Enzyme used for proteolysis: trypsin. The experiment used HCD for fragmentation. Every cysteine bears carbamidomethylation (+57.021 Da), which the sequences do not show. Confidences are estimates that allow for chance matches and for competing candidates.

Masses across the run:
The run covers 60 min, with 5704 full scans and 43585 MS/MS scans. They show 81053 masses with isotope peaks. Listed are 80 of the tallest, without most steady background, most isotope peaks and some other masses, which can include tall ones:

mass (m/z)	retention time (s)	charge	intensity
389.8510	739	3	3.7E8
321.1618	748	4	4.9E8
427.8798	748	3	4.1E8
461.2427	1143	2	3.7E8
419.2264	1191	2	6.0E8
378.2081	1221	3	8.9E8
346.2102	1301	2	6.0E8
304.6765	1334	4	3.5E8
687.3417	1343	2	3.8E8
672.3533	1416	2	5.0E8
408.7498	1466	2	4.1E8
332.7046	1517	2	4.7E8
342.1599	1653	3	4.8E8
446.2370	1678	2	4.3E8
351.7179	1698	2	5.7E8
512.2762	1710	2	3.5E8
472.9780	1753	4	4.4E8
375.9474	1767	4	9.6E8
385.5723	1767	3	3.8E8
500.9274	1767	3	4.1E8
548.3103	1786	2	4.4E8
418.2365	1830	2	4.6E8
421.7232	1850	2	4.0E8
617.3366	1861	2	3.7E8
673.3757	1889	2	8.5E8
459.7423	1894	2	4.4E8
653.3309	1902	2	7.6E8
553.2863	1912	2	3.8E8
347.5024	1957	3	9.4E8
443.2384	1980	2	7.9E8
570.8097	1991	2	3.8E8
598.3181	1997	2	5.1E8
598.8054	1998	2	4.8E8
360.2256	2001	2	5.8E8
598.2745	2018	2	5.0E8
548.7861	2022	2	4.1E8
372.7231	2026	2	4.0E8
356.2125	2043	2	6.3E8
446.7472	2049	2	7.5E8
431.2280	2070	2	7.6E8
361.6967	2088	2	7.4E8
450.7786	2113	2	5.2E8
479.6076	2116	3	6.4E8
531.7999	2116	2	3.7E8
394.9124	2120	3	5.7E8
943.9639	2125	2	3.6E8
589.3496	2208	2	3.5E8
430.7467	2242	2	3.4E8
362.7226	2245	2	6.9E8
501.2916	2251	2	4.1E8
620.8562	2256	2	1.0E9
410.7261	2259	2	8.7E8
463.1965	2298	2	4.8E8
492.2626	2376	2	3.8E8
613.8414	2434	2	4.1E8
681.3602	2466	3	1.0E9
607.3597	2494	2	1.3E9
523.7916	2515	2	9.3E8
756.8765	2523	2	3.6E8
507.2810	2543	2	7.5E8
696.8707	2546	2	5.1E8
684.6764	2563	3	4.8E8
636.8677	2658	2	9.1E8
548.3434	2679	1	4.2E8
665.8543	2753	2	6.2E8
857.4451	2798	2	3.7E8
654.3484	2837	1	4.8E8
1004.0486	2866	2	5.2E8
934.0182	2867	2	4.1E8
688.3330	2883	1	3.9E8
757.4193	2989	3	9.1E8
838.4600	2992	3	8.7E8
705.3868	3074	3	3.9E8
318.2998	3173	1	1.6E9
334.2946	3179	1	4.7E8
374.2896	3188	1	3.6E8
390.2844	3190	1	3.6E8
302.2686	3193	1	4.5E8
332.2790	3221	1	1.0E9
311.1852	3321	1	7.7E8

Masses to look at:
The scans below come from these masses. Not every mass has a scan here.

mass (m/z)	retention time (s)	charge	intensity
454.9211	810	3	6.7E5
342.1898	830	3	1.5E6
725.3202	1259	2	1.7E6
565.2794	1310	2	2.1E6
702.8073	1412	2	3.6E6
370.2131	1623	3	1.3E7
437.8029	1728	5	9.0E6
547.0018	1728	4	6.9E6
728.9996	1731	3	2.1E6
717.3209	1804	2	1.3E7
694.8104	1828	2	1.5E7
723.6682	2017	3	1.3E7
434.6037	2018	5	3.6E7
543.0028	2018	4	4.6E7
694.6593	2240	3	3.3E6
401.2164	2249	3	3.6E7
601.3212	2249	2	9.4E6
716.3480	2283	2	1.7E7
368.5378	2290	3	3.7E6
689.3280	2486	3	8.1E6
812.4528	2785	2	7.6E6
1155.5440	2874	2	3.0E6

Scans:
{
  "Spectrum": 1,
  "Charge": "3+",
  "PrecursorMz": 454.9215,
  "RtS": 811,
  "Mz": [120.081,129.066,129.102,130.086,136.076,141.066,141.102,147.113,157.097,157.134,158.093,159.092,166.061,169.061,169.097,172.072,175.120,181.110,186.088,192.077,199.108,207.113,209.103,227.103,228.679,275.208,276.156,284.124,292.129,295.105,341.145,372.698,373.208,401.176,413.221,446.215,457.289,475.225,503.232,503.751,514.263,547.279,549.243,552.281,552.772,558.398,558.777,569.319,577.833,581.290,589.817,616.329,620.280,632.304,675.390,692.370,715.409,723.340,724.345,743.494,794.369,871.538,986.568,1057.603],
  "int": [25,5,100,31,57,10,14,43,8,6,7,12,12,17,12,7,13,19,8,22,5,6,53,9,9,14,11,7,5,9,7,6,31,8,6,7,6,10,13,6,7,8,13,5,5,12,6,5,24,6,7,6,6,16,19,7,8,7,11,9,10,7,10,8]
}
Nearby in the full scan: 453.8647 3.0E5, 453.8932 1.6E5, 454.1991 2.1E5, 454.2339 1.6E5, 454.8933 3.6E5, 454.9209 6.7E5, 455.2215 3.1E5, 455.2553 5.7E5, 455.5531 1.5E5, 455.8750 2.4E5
First choice: AHPADGAGQGLIKK
Estimated probability: 0.99
Peak assignments: 129.102 (y1-H2O), 130.086 (y1-NH3), 147.113 (y1), 181.110 (a2), 186.088 (GAG internal), 209.103 (b2), 275.208 (y2), 284.124 (PAD internal), 341.145 (PADG internal), 549.243 (b6), 558.398 (y5), 569.319 (y12-NH3++), 577.833 (y12++), 620.280 (b7), 871.538 (y9), 986.568 (y10), 1057.603 (y11)

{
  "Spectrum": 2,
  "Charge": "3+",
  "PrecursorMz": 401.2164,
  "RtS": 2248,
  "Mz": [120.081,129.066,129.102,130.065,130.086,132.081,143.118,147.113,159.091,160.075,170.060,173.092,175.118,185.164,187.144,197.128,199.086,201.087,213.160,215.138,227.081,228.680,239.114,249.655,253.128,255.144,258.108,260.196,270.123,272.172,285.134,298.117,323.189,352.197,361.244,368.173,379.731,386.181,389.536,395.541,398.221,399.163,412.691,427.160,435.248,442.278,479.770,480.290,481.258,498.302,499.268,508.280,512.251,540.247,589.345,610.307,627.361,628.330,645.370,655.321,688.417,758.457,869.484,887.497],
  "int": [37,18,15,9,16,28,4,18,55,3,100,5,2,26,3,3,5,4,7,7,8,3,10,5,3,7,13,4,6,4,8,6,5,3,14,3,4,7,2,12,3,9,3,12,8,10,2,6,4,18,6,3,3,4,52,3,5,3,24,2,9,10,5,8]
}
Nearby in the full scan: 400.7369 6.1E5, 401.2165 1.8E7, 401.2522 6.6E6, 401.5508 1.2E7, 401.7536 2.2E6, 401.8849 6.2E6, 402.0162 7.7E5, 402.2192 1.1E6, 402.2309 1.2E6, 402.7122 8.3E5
First choice: WGAEIFHTLK
Estimated probability: 0.99
Peak assignments: 120.081 (imm F), 129.102 (y1-H2O), 130.086 (y1-NH3), 147.113 (y1), 159.091 (imm W), 249.655 (y4++), 258.108 (GAE internal), 260.196 (y2), 323.189 (y5++), 352.197 (HTL internal), 361.244 (y3), 368.173 (FHT-H2O internal), 379.731 (y6++), 386.181 (FHT internal), 395.541 (parent-NH3+++), 435.248 (y7-H2O++), 479.770 (y8++), 480.290 (y4-H2O), 498.302 (y4), 499.268 (IFHT internal), 508.280 (y9++), 627.361 (y5-H2O), 645.370 (y5), 758.457 (y6), 869.484 (y7-H2O), 887.497 (y7)

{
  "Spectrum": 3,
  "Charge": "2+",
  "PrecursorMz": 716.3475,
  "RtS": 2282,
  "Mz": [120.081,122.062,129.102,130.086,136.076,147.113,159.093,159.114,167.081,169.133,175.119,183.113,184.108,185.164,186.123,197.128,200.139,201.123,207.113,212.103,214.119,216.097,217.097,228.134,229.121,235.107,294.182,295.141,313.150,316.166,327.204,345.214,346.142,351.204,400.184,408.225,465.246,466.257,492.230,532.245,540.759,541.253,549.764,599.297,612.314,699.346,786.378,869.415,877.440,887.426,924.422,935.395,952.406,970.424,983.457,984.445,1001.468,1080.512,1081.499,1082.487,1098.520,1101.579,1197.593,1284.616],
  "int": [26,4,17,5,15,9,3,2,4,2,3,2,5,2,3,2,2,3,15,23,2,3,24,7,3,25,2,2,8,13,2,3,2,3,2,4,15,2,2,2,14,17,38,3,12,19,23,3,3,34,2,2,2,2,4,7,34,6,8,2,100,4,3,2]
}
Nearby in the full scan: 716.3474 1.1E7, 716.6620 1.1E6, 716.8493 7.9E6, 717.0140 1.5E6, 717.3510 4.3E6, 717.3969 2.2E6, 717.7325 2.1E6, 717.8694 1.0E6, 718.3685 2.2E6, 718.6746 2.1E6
First choice: FSVPNTSSFGGGFK
Estimated probability: 0.99
Peak assignments: 120.081 (imm F), 129.102 (y1-H2O), 130.086 (y1-NH3), 147.113 (y1), 169.133 (VP-CO internal), 184.108 (PN-CO internal), 197.128 (VP internal), 207.113 (a2), 212.103 (PN internal), 216.097 (NT internal), 217.097 (b2-H2O), 235.107 (b2), 294.182 (y2), 295.141 (PNT-H2O internal), 313.150 (PNT internal), 316.166 (b3-H2O), 351.204 (y3), 400.184 (PNTS internal), 408.225 (y4), 465.246 (y5), 492.230 (y10-H2O++), 540.759 (y11-H2O++), 541.253 (y11-NH3++), 549.764 (y11++), 599.297 (y12++), 612.314 (y6), 699.346 (y7), 786.378 (y8), 869.415 (y9-H2O), 887.426 (y9), 983.457 (y10-H2O), 984.445 (y10-NH3), 1001.468 (y10), 1080.512 (y11-H2O), 1081.499 (b11), 1098.520 (y11), 1197.593 (y12), 1284.616 (y13)

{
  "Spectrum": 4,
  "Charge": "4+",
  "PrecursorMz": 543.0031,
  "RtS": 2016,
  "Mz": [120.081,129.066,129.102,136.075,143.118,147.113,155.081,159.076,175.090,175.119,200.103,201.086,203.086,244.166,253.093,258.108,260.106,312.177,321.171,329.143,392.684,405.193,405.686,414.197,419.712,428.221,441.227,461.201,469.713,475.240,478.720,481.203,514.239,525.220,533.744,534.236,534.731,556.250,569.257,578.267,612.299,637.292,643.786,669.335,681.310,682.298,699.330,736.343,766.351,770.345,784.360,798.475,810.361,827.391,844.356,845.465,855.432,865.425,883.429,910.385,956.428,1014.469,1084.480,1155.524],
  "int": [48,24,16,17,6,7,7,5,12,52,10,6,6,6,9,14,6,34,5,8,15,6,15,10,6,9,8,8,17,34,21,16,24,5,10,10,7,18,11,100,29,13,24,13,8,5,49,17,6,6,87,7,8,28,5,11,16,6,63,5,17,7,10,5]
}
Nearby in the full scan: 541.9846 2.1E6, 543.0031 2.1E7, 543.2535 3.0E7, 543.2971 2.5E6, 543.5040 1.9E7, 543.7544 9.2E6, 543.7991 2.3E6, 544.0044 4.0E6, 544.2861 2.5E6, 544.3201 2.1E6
First choice: FGVHDIDVMAGAEQSHYHR
Estimated probability: 0.99
Peak assignments: 120.081 (imm F), 129.066 (AG internal), 136.075 (imm Y), 175.090 (MA-CO internal), 175.119 (y1), 200.103 (AGA internal), 201.086 (AE internal), 203.086 (MA internal), 253.093 (HD internal), 258.108 (EQ internal), 260.106 (MAG internal), 312.177 (y2), 329.143 (AEQ internal), 392.684 (b7++), 405.193 (y6-H2O++), 405.686 (y6-NH3++), 414.197 (y6++), 441.227 (b4), 469.713 (y7-H2O++), 475.240 (y3), 478.720 (y7++), 481.203 (HDID internal), 514.239 (y8++), 525.220 (SHYH internal), 533.744 (y9-H2O++), 534.236 (y9-NH3++), 556.250 (b5), 569.257 (y10-H2O++), 578.267 (y10++), 612.299 (y4), 643.786 (y11++), 669.335 (b6), 682.298 (y5-NH3), 699.330 (y5), 766.351 (b7-H2O), 770.345 (b15-H2O++), 784.360 (b7), 810.361 (y6-NH3), 827.391 (y6), 855.432 (a8), 865.425 (b8-H2O), 883.429 (b8), 956.428 (y7), 1014.469 (b9), 1084.480 (y9), 1155.524 (y10)

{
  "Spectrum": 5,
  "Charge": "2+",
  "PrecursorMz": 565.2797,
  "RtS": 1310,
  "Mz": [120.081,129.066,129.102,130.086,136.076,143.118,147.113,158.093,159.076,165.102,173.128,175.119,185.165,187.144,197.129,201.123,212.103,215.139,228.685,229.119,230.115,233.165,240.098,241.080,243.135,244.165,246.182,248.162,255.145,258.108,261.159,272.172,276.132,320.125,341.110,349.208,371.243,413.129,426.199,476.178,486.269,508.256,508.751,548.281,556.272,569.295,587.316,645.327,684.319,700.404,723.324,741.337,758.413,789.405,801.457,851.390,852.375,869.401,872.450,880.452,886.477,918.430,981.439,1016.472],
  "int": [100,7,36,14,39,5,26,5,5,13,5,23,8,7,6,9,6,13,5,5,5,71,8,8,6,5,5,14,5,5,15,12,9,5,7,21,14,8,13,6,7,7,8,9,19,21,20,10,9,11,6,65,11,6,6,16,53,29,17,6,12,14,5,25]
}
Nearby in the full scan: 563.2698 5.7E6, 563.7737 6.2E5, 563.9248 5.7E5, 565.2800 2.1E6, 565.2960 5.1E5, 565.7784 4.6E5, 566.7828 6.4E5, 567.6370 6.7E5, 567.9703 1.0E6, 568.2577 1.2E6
First choice: IFQGDGYTTK
Estimated probability: 0.99
Peak assignments: 120.081 (imm F), 129.102 (y1-H2O), 130.086 (y1-NH3), 136.076 (imm Y), 147.113 (y1), 233.165 (a2), 248.162 (y2), 261.159 (b2), 276.132 (FQ internal), 349.208 (y3), 426.199 (y8-H2O++), 556.272 (parent-H2O++), 569.295 (y5), 684.319 (y6), 723.324 (y7-H2O), 741.337 (y7), 851.390 (y8-H2O), 852.375 (y8-NH3), 869.401 (y8), 1016.472 (y9)

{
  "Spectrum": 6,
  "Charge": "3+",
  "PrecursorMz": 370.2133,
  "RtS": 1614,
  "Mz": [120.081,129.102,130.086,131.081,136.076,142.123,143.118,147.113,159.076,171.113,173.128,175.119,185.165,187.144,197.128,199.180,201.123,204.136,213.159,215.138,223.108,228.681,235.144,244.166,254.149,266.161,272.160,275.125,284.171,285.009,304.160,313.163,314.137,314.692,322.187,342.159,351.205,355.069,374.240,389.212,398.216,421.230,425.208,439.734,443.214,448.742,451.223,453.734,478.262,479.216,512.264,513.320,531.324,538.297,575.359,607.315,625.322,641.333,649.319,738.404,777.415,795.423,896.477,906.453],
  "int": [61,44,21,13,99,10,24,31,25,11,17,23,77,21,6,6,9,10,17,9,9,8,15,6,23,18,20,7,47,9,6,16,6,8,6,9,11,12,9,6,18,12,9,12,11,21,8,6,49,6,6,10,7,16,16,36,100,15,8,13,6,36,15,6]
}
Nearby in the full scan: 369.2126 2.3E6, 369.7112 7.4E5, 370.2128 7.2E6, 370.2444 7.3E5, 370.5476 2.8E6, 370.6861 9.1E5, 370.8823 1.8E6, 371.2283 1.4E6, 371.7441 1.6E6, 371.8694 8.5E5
First choice: VLTGLFGHHK
Estimated probability: 0.99
Peak assignments: 120.081 (imm F), 129.102 (y1-H2O), 130.086 (y1-NH3), 131.081 (TG-CO internal), 143.118 (GL-CO internal), 147.113 (y1), 159.076 (TG internal), 171.113 (GL internal), 185.165 (a2), 187.144 (LT-CO internal), 197.128 (LT-H2O internal), 213.159 (b2), 215.138 (LT internal), 254.149 (LTG-H2O internal), 266.161 (y2-H2O), 272.160 (LTG internal), 275.125 (HH internal), 284.171 (y2), 313.163 (y5++), 342.159 (FGH internal), 398.216 (y7++), 421.230 (y3), 439.734 (y8-H2O++), 448.742 (y8++), 479.216 (FGHH internal), 625.322 (y5), 738.404 (y6), 795.423 (y7), 896.477 (y8)

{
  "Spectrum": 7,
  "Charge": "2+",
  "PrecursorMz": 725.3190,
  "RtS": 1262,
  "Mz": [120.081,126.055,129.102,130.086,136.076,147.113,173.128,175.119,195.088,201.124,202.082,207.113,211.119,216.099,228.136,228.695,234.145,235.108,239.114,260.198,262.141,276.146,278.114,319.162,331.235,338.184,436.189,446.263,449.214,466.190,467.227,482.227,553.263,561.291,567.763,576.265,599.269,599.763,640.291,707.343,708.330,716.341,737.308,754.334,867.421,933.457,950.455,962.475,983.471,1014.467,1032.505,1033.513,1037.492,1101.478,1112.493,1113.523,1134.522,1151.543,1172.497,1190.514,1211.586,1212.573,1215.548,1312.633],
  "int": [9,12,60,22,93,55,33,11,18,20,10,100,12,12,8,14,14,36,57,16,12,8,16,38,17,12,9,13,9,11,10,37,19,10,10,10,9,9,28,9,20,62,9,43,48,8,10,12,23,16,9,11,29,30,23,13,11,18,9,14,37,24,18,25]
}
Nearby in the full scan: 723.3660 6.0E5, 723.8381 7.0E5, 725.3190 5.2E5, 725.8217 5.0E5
First choice: AYNSM(ox)LNSAYGDK
Estimated probability: 0.99
Peak assignments: 129.102 (y1-H2O), 130.086 (y1-NH3), 136.076 (imm Y), 147.113 (y1), 202.082 (NS internal), 207.113 (a2), 228.136 (LN internal), 235.108 (b2), 262.141 (y2), 278.114 (YN internal), 319.162 (y3), 436.189 (b4), 482.227 (y4), 553.263 (y5), 599.269 (y11-H2O++), 599.763 (y11-NH3++), 640.291 (y6), 737.308 (y7-NH3), 754.334 (y7), 867.421 (y8), 950.455 (y9-CH4SO), 1014.467 (y9), 1037.492 (y10-CH4SO), 1101.478 (y10), 1151.543 (y11-CH4SO), 1215.548 (y11)

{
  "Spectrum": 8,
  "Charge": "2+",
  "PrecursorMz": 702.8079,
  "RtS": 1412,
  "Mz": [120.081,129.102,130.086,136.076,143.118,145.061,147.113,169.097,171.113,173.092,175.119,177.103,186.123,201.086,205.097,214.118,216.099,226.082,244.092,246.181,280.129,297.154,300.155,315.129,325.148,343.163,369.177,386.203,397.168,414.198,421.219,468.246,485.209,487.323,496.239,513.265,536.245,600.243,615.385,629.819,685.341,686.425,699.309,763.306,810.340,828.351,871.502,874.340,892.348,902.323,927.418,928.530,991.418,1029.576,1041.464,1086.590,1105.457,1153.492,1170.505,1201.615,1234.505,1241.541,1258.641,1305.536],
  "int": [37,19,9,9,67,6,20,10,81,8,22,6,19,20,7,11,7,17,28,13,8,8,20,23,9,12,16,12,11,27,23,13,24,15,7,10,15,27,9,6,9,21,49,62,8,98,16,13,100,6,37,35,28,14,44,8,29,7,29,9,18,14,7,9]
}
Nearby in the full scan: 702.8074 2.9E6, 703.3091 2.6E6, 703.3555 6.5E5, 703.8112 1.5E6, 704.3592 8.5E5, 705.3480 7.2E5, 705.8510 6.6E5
First choice: VAENVEYDYM(ox)R
Estimated probability: 0.99
Peak assignments: 136.076 (imm Y), 143.118 (a2), 171.113 (b2), 173.092 (AE-CO internal), 175.119 (y1), 186.123 (NV-CO internal), 201.086 (AE internal), 214.118 (NV internal), 216.099 (EN-CO internal), 226.082 (EN-H2O internal), 244.092 (EN internal), 300.155 (b3), 315.129 (AEN internal), 325.148 (ENV-H2O internal), 343.163 (ENV internal), 386.203 (a4), 397.168 (b4-NH3), 414.198 (b4), 421.219 (y3-CH4SO), 496.239 (b5-NH3), 513.265 (b5), 536.245 (y4-CH4SO), 600.243 (y4), 699.309 (y5-CH4SO), 763.306 (y5), 828.351 (y6-CH4SO), 874.340 (y6-H2O), 892.348 (y6), 927.418 (y7-CH4SO), 991.418 (y7), 1041.464 (y8-CH4SO), 1105.457 (y8), 1170.505 (y9-CH4SO), 1234.505 (y9), 1241.541 (y10-CH4SO), 1305.536 (y10)

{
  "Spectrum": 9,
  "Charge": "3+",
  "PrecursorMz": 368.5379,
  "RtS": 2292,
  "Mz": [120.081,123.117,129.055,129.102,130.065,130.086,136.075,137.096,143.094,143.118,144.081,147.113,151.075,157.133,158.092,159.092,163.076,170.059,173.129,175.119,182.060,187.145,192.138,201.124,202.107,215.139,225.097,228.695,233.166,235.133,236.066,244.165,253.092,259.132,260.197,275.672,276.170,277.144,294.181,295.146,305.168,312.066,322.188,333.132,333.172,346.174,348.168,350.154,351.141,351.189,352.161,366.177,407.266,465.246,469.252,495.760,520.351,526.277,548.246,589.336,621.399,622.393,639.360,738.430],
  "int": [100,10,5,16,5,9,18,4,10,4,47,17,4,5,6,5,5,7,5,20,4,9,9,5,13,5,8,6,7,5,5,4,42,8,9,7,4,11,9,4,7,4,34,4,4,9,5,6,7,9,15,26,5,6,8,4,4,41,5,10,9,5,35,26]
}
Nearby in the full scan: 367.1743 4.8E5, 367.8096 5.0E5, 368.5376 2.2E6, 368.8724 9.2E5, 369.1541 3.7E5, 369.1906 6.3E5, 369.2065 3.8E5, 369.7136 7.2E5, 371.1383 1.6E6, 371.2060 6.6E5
First choice: IDHVLGFFR
Estimated probability: 0.99
Peak assignments: 120.081 (imm F), 158.092 (y1-NH3), 175.119 (y1), 201.124 (a2), 225.097 (DH-CO internal), 235.133 (y3++), 253.092 (DH internal), 295.146 (FF internal), 322.188 (y2), 348.168 (b3-H2O), 352.161 (DHV internal), 366.177 (b3), 465.246 (b4), 469.252 (y3), 495.760 (y8++), 526.277 (y4), 639.360 (y5), 738.430 (y6)

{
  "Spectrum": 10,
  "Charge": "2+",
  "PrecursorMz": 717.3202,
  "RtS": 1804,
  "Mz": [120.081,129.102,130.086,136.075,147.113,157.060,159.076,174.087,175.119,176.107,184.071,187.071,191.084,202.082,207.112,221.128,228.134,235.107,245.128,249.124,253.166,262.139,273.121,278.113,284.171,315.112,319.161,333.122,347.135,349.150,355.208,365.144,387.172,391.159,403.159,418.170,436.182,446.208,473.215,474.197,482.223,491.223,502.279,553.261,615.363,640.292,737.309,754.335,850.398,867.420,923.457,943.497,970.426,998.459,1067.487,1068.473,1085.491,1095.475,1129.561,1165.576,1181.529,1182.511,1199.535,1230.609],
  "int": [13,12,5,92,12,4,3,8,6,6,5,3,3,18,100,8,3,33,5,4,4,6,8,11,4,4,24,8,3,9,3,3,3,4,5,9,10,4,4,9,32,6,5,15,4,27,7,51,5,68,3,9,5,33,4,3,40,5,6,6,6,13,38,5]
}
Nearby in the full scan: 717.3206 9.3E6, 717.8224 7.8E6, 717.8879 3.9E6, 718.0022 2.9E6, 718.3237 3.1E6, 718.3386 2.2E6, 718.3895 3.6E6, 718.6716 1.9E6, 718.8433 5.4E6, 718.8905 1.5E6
Against scan 7, this peptide measures about 16.00 Da lighter. Shared peaks include that scan's y1, y2, y3, y4, y5, y6, y7 and y8. Moved by the same mass: scan 7's y9 to 998.459, y10 to 1085.491, y11 to 1199.535.
First choice: AYNSMLNSAYGDK
Estimated probability: 0.99
Peak assignments: 129.102 (y1-H2O), 130.086 (y1-NH3), 136.075 (imm Y), 147.113 (y1), 159.076 (SA internal), 174.087 (NS-CO internal), 184.071 (NS-H2O internal), 202.082 (NS internal), 207.112 (a2), 228.134 (LN internal), 235.107 (b2), 262.139 (y2), 273.121 (NSA internal), 278.113 (YN internal), 315.112 (NSM-H2O internal), 319.161 (y3), 333.122 (NSM internal), 347.135 (YNS-H2O internal), 349.150 (b3), 365.144 (YNS internal), 418.170 (b4-H2O), 436.182 (b4), 446.208 (NSML internal), 482.223 (y4), 491.223 (y9-NH3++), 553.261 (y5), 640.292 (y6), 737.309 (y7-NH3), 754.335 (y7), 850.398 (y8-NH3), 867.420 (y8), 998.459 (y9), 1067.487 (y10-H2O), 1068.473 (y10-NH3), 1085.491 (y10), 1181.529 (y11-H2O), 1182.511 (y11-NH3), 1199.535 (y11)

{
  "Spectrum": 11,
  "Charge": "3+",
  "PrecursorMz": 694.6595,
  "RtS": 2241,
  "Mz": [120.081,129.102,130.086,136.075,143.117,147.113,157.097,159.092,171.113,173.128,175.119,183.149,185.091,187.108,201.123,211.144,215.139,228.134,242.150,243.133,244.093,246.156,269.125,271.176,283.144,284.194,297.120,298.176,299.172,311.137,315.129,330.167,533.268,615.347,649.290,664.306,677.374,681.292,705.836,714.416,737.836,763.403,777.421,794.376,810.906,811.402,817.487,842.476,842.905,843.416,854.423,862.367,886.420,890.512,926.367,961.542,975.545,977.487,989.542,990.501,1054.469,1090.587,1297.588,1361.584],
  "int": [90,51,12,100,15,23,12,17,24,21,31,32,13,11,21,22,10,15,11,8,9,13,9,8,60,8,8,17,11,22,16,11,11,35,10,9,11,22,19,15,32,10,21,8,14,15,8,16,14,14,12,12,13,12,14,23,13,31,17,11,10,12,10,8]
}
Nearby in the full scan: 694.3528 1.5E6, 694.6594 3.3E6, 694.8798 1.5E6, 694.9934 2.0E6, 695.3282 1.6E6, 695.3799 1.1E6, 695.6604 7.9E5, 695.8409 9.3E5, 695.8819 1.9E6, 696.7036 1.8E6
First choice: FYSPILGSYKDM(ox)MGTEAR
Estimated probability: 0.95
Peak assignments: 120.081 (imm F), 136.075 (imm Y), 175.119 (y1), 246.156 (y2), 283.144 (a2), 284.194 (ILG internal), 298.176 (SPI internal), 311.137 (b2), 533.268 (y5), 649.290 (y12-CH4SO++), 664.306 (y6), 681.292 (y12++), 705.836 (y13-CH4SO++), 737.836 (y13++), 794.376 (y14++), 810.906 (y15-CH4SO++), 811.402 (y15-CH4SO++ M+1), 842.905 (y15++), 854.423 (y16-CH4SO++), 862.367 (y8-CH4SO), 886.420 (y16++), 926.367 (y8), 1054.469 (y9), 1297.588 (y12-CH4SO), 1361.584 (y12)

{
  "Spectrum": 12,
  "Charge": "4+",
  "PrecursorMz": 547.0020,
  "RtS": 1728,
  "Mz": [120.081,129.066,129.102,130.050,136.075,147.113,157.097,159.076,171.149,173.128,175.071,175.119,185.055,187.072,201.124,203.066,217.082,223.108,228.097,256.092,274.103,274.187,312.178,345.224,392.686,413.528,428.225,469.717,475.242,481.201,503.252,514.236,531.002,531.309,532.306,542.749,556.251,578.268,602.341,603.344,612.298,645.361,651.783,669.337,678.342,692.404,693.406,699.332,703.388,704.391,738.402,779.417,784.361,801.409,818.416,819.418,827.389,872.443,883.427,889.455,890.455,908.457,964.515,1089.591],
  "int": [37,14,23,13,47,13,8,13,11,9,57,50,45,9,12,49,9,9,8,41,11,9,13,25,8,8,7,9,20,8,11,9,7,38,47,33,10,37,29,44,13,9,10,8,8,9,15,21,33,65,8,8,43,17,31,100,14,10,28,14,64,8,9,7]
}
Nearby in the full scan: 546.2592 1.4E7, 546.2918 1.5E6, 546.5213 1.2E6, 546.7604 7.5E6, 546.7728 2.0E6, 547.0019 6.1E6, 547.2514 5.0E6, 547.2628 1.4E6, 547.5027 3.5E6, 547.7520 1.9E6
Compared with scan 4, the neutral mass is about 16.00 Da heavier. The peaks in common include that scan's y1, y2, y3, y4, y5, y6, y8++ and y10++. Moved by the same mass, divided by the ion's charge: that scan's y11++ to 651.783.
First choice: FGVHDIDVM(ox)AGAEQSHYHR
Estimated probability: 0.99
Peak assignments: 120.081 (imm F), 136.075 (imm Y), 175.119 (y1), 312.178 (y2), 392.686 (b7++), 469.717 (y7-H2O++), 475.242 (y3), 481.201 (HDID internal), 514.236 (y8++), 531.002 (parent-CH4SO++++), 542.749 (y9++), 556.251 (b5), 578.268 (y10++), 612.298 (y4), 651.783 (y11++), 669.337 (b6), 699.332 (y5), 784.361 (b7), 827.389 (y6), 883.427 (b8)

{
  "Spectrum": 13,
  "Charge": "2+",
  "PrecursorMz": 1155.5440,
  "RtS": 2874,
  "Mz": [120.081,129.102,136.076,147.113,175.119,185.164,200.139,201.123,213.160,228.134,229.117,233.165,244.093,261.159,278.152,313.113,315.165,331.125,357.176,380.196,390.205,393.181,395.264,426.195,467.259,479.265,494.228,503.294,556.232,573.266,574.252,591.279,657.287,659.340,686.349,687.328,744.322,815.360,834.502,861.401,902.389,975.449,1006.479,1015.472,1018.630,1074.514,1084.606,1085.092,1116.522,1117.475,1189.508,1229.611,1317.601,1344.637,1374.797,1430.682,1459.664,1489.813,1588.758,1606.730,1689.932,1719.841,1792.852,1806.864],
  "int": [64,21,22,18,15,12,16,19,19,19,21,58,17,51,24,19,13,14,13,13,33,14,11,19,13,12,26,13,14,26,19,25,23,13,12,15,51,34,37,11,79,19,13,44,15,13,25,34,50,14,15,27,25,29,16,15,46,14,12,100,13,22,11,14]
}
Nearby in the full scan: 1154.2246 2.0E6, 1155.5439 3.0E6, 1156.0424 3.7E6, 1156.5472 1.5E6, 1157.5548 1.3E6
First choice: FLENSIFDDLTLSASYTDMK
Estimated probability: 0.99
Peak assignments: 120.081 (imm F), 129.102 (y1-H2O), 136.076 (imm Y), 147.113 (y1), 201.123 (SI internal), 229.117 (DL internal), 233.165 (a2), 244.093 (EN internal), 261.159 (b2), 278.152 (y2), 313.113 (ENS-H2O internal), 315.165 (NSI internal), 331.125 (ENS internal), 357.176 (LEN internal), 390.205 (b3), 393.181 (y3), 494.228 (y4), 573.266 (b5-H2O), 574.252 (b5-NH3), 591.279 (b5), 657.287 (y5), 686.349 (b6-H2O), 687.328 (b6-NH3), 744.322 (y6), 815.360 (y7), 902.389 (y8), 1015.472 (y9), 1116.522 (y10), 1229.611 (y11), 1344.637 (y12), 1459.664 (y13), 1606.730 (y14), 1806.864 (y16)

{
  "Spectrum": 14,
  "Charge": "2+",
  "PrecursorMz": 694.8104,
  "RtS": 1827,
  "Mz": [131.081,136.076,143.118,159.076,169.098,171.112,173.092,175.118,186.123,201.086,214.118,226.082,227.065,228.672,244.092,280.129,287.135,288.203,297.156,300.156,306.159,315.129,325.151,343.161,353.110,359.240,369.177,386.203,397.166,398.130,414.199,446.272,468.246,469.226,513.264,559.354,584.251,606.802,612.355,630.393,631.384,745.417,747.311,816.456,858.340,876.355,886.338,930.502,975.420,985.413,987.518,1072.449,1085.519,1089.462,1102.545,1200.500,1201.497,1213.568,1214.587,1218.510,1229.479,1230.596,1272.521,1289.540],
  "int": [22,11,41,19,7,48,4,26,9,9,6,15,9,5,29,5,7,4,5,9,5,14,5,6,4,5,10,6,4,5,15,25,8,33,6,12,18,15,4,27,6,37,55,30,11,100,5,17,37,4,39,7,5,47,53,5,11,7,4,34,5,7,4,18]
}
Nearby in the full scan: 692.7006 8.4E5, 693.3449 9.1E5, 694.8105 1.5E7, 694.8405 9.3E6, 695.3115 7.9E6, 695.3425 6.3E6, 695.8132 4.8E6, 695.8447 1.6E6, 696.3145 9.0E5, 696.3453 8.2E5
Against scan 8, this peptide measures about 16.00 Da lighter. Shared peaks include that scan's b2, b3, b4, b5 and y1. Moved by the same mass: scan 8's y4 to 584.251, y5 to 747.311, y6 to 876.355, y7 to 975.420, y8 to 1089.462.
First choice: VAENVEYDYMR
Estimated probability: 0.99
Peak assignments: 136.076 (imm Y), 143.118 (a2), 171.112 (b2), 173.092 (AE-CO internal), 175.118 (y1), 186.123 (NV-CO internal), 201.086 (AE internal), 214.118 (NV internal), 226.082 (EN-H2O internal), 244.092 (EN internal), 300.156 (b3), 306.159 (y2), 315.129 (AEN internal), 325.151 (ENV-H2O internal), 343.161 (ENV internal), 386.203 (a4), 397.166 (b4-NH3), 414.199 (b4), 469.226 (y3), 513.264 (b5), 584.251 (y4), 747.311 (y5), 858.340 (y6-H2O), 876.355 (y6), 975.420 (y7), 1072.449 (y8-NH3), 1089.462 (y8), 1200.500 (y9-H2O), 1201.497 (y9-NH3), 1218.510 (y9), 1272.521 (y10-NH3), 1289.540 (y10)

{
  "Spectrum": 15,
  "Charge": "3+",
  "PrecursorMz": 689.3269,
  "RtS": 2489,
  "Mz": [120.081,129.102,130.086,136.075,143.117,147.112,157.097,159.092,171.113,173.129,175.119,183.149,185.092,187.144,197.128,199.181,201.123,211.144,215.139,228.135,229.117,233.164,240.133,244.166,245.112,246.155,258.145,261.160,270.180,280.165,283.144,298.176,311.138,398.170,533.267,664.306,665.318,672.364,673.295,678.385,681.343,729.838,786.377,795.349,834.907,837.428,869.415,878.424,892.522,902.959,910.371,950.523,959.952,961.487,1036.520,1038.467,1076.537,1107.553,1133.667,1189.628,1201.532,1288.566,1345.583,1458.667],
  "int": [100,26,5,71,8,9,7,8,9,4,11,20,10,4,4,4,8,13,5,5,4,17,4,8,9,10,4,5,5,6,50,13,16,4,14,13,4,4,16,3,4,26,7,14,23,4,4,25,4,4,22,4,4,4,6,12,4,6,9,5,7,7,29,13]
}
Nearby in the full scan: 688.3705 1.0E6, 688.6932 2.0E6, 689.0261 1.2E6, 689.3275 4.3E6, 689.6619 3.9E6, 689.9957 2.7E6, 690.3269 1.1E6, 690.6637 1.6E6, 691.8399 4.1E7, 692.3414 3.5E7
Relative to scan 11, this peptide measures about 16.00 Da lighter. Recurring here: scan 11's b2, y1, y2, y5 and y6. Moved by the same mass, divided by the ion's charge: scan 11's y8 to 910.371, y9 to 1038.467, y12 to 1345.583, y12++ to 673.295, y13++ to 729.838.
First choice: FYSPILGSYKDMMGTEAR
Estimated probability: 0.99
Peak assignments: 120.081 (imm F), 136.075 (imm Y), 143.117 (LG-CO internal), 157.097 (SP-CO internal), 171.113 (LG internal), 175.119 (y1), 183.149 (PI-CO internal), 185.092 (SP internal), 211.144 (PI internal), 240.133 (LGS-H2O internal), 246.155 (y2), 258.145 (LGS internal), 280.165 (SPI-H2O internal), 283.144 (a2), 298.176 (SPI internal), 311.138 (b2), 398.170 (b3), 533.267 (y5), 664.306 (y6), 673.295 (y12++), 729.838 (y13++), 786.377 (y14++), 795.349 (y7), 834.907 (y15++), 869.415 (y16-H2O++), 878.424 (y16++), 910.371 (y8), 959.952 (y17++), 1038.467 (y9), 1201.532 (y10), 1288.566 (y11), 1345.583 (y12), 1458.667 (y13)

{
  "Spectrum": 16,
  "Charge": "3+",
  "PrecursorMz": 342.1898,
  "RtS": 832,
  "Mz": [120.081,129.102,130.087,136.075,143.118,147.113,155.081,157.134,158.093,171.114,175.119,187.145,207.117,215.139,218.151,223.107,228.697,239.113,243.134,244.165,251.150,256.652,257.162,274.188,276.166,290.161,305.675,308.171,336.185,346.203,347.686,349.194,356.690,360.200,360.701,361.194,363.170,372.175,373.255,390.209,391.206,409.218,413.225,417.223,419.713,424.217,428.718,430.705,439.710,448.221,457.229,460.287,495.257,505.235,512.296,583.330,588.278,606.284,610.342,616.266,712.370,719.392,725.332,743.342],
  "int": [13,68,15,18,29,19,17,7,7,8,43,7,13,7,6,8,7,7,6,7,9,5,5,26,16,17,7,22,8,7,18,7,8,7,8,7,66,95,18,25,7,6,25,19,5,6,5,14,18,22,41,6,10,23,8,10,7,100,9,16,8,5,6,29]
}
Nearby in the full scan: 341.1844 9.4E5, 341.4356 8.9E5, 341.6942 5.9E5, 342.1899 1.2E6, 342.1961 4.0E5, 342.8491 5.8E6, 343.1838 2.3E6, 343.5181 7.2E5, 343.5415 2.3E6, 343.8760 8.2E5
First choice: QALEAVHTR
Estimated probability: 0.99
Peak assignments: 158.093 (y1-NH3), 175.119 (y1), 207.117 (y3++), 256.652 (y4++), 276.166 (y2), 336.185 (parent-H2O+++), 347.686 (y6-H2O++), 356.690 (y6++), 413.225 (y3), 424.217 (b4-H2O), 495.257 (b5-H2O), 512.296 (y4), 583.330 (y5), 712.370 (y6)

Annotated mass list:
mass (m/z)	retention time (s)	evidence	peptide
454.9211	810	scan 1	AHPADGAGQGLIKK
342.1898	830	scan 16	QALEAVHTR
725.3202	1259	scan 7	AYNSM(ox)LNSAYGDK
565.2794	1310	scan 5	IFQGDGYTTK
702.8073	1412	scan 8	VAENVEYDYM(ox)R
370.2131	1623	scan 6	VLTGLFGHHK
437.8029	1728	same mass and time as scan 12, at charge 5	FGVHDIDVM(ox)AGAEQSHYHR
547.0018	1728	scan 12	FGVHDIDVM(ox)AGAEQSHYHR
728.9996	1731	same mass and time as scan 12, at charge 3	FGVHDIDVM(ox)AGAEQSHYHR
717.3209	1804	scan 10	AYNSMLNSAYGDK
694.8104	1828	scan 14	VAENVEYDYMR
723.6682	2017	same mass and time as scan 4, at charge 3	FGVHDIDVMAGAEQSHYHR
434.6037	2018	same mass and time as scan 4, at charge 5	FGVHDIDVMAGAEQSHYHR
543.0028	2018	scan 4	FGVHDIDVMAGAEQSHYHR
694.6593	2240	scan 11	FYSPILGSYKDM(ox)MGTEAR
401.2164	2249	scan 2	WGAEIFHTLK
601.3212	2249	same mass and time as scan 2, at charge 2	WGAEIFHTLK
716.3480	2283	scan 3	FSVPNTSSFGGGFK
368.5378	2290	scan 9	IDHVLGFFR
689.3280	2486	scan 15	FYSPILGSYKDMMGTEAR
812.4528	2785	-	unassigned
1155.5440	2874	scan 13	FLENSIFDDLTLSASYTDMK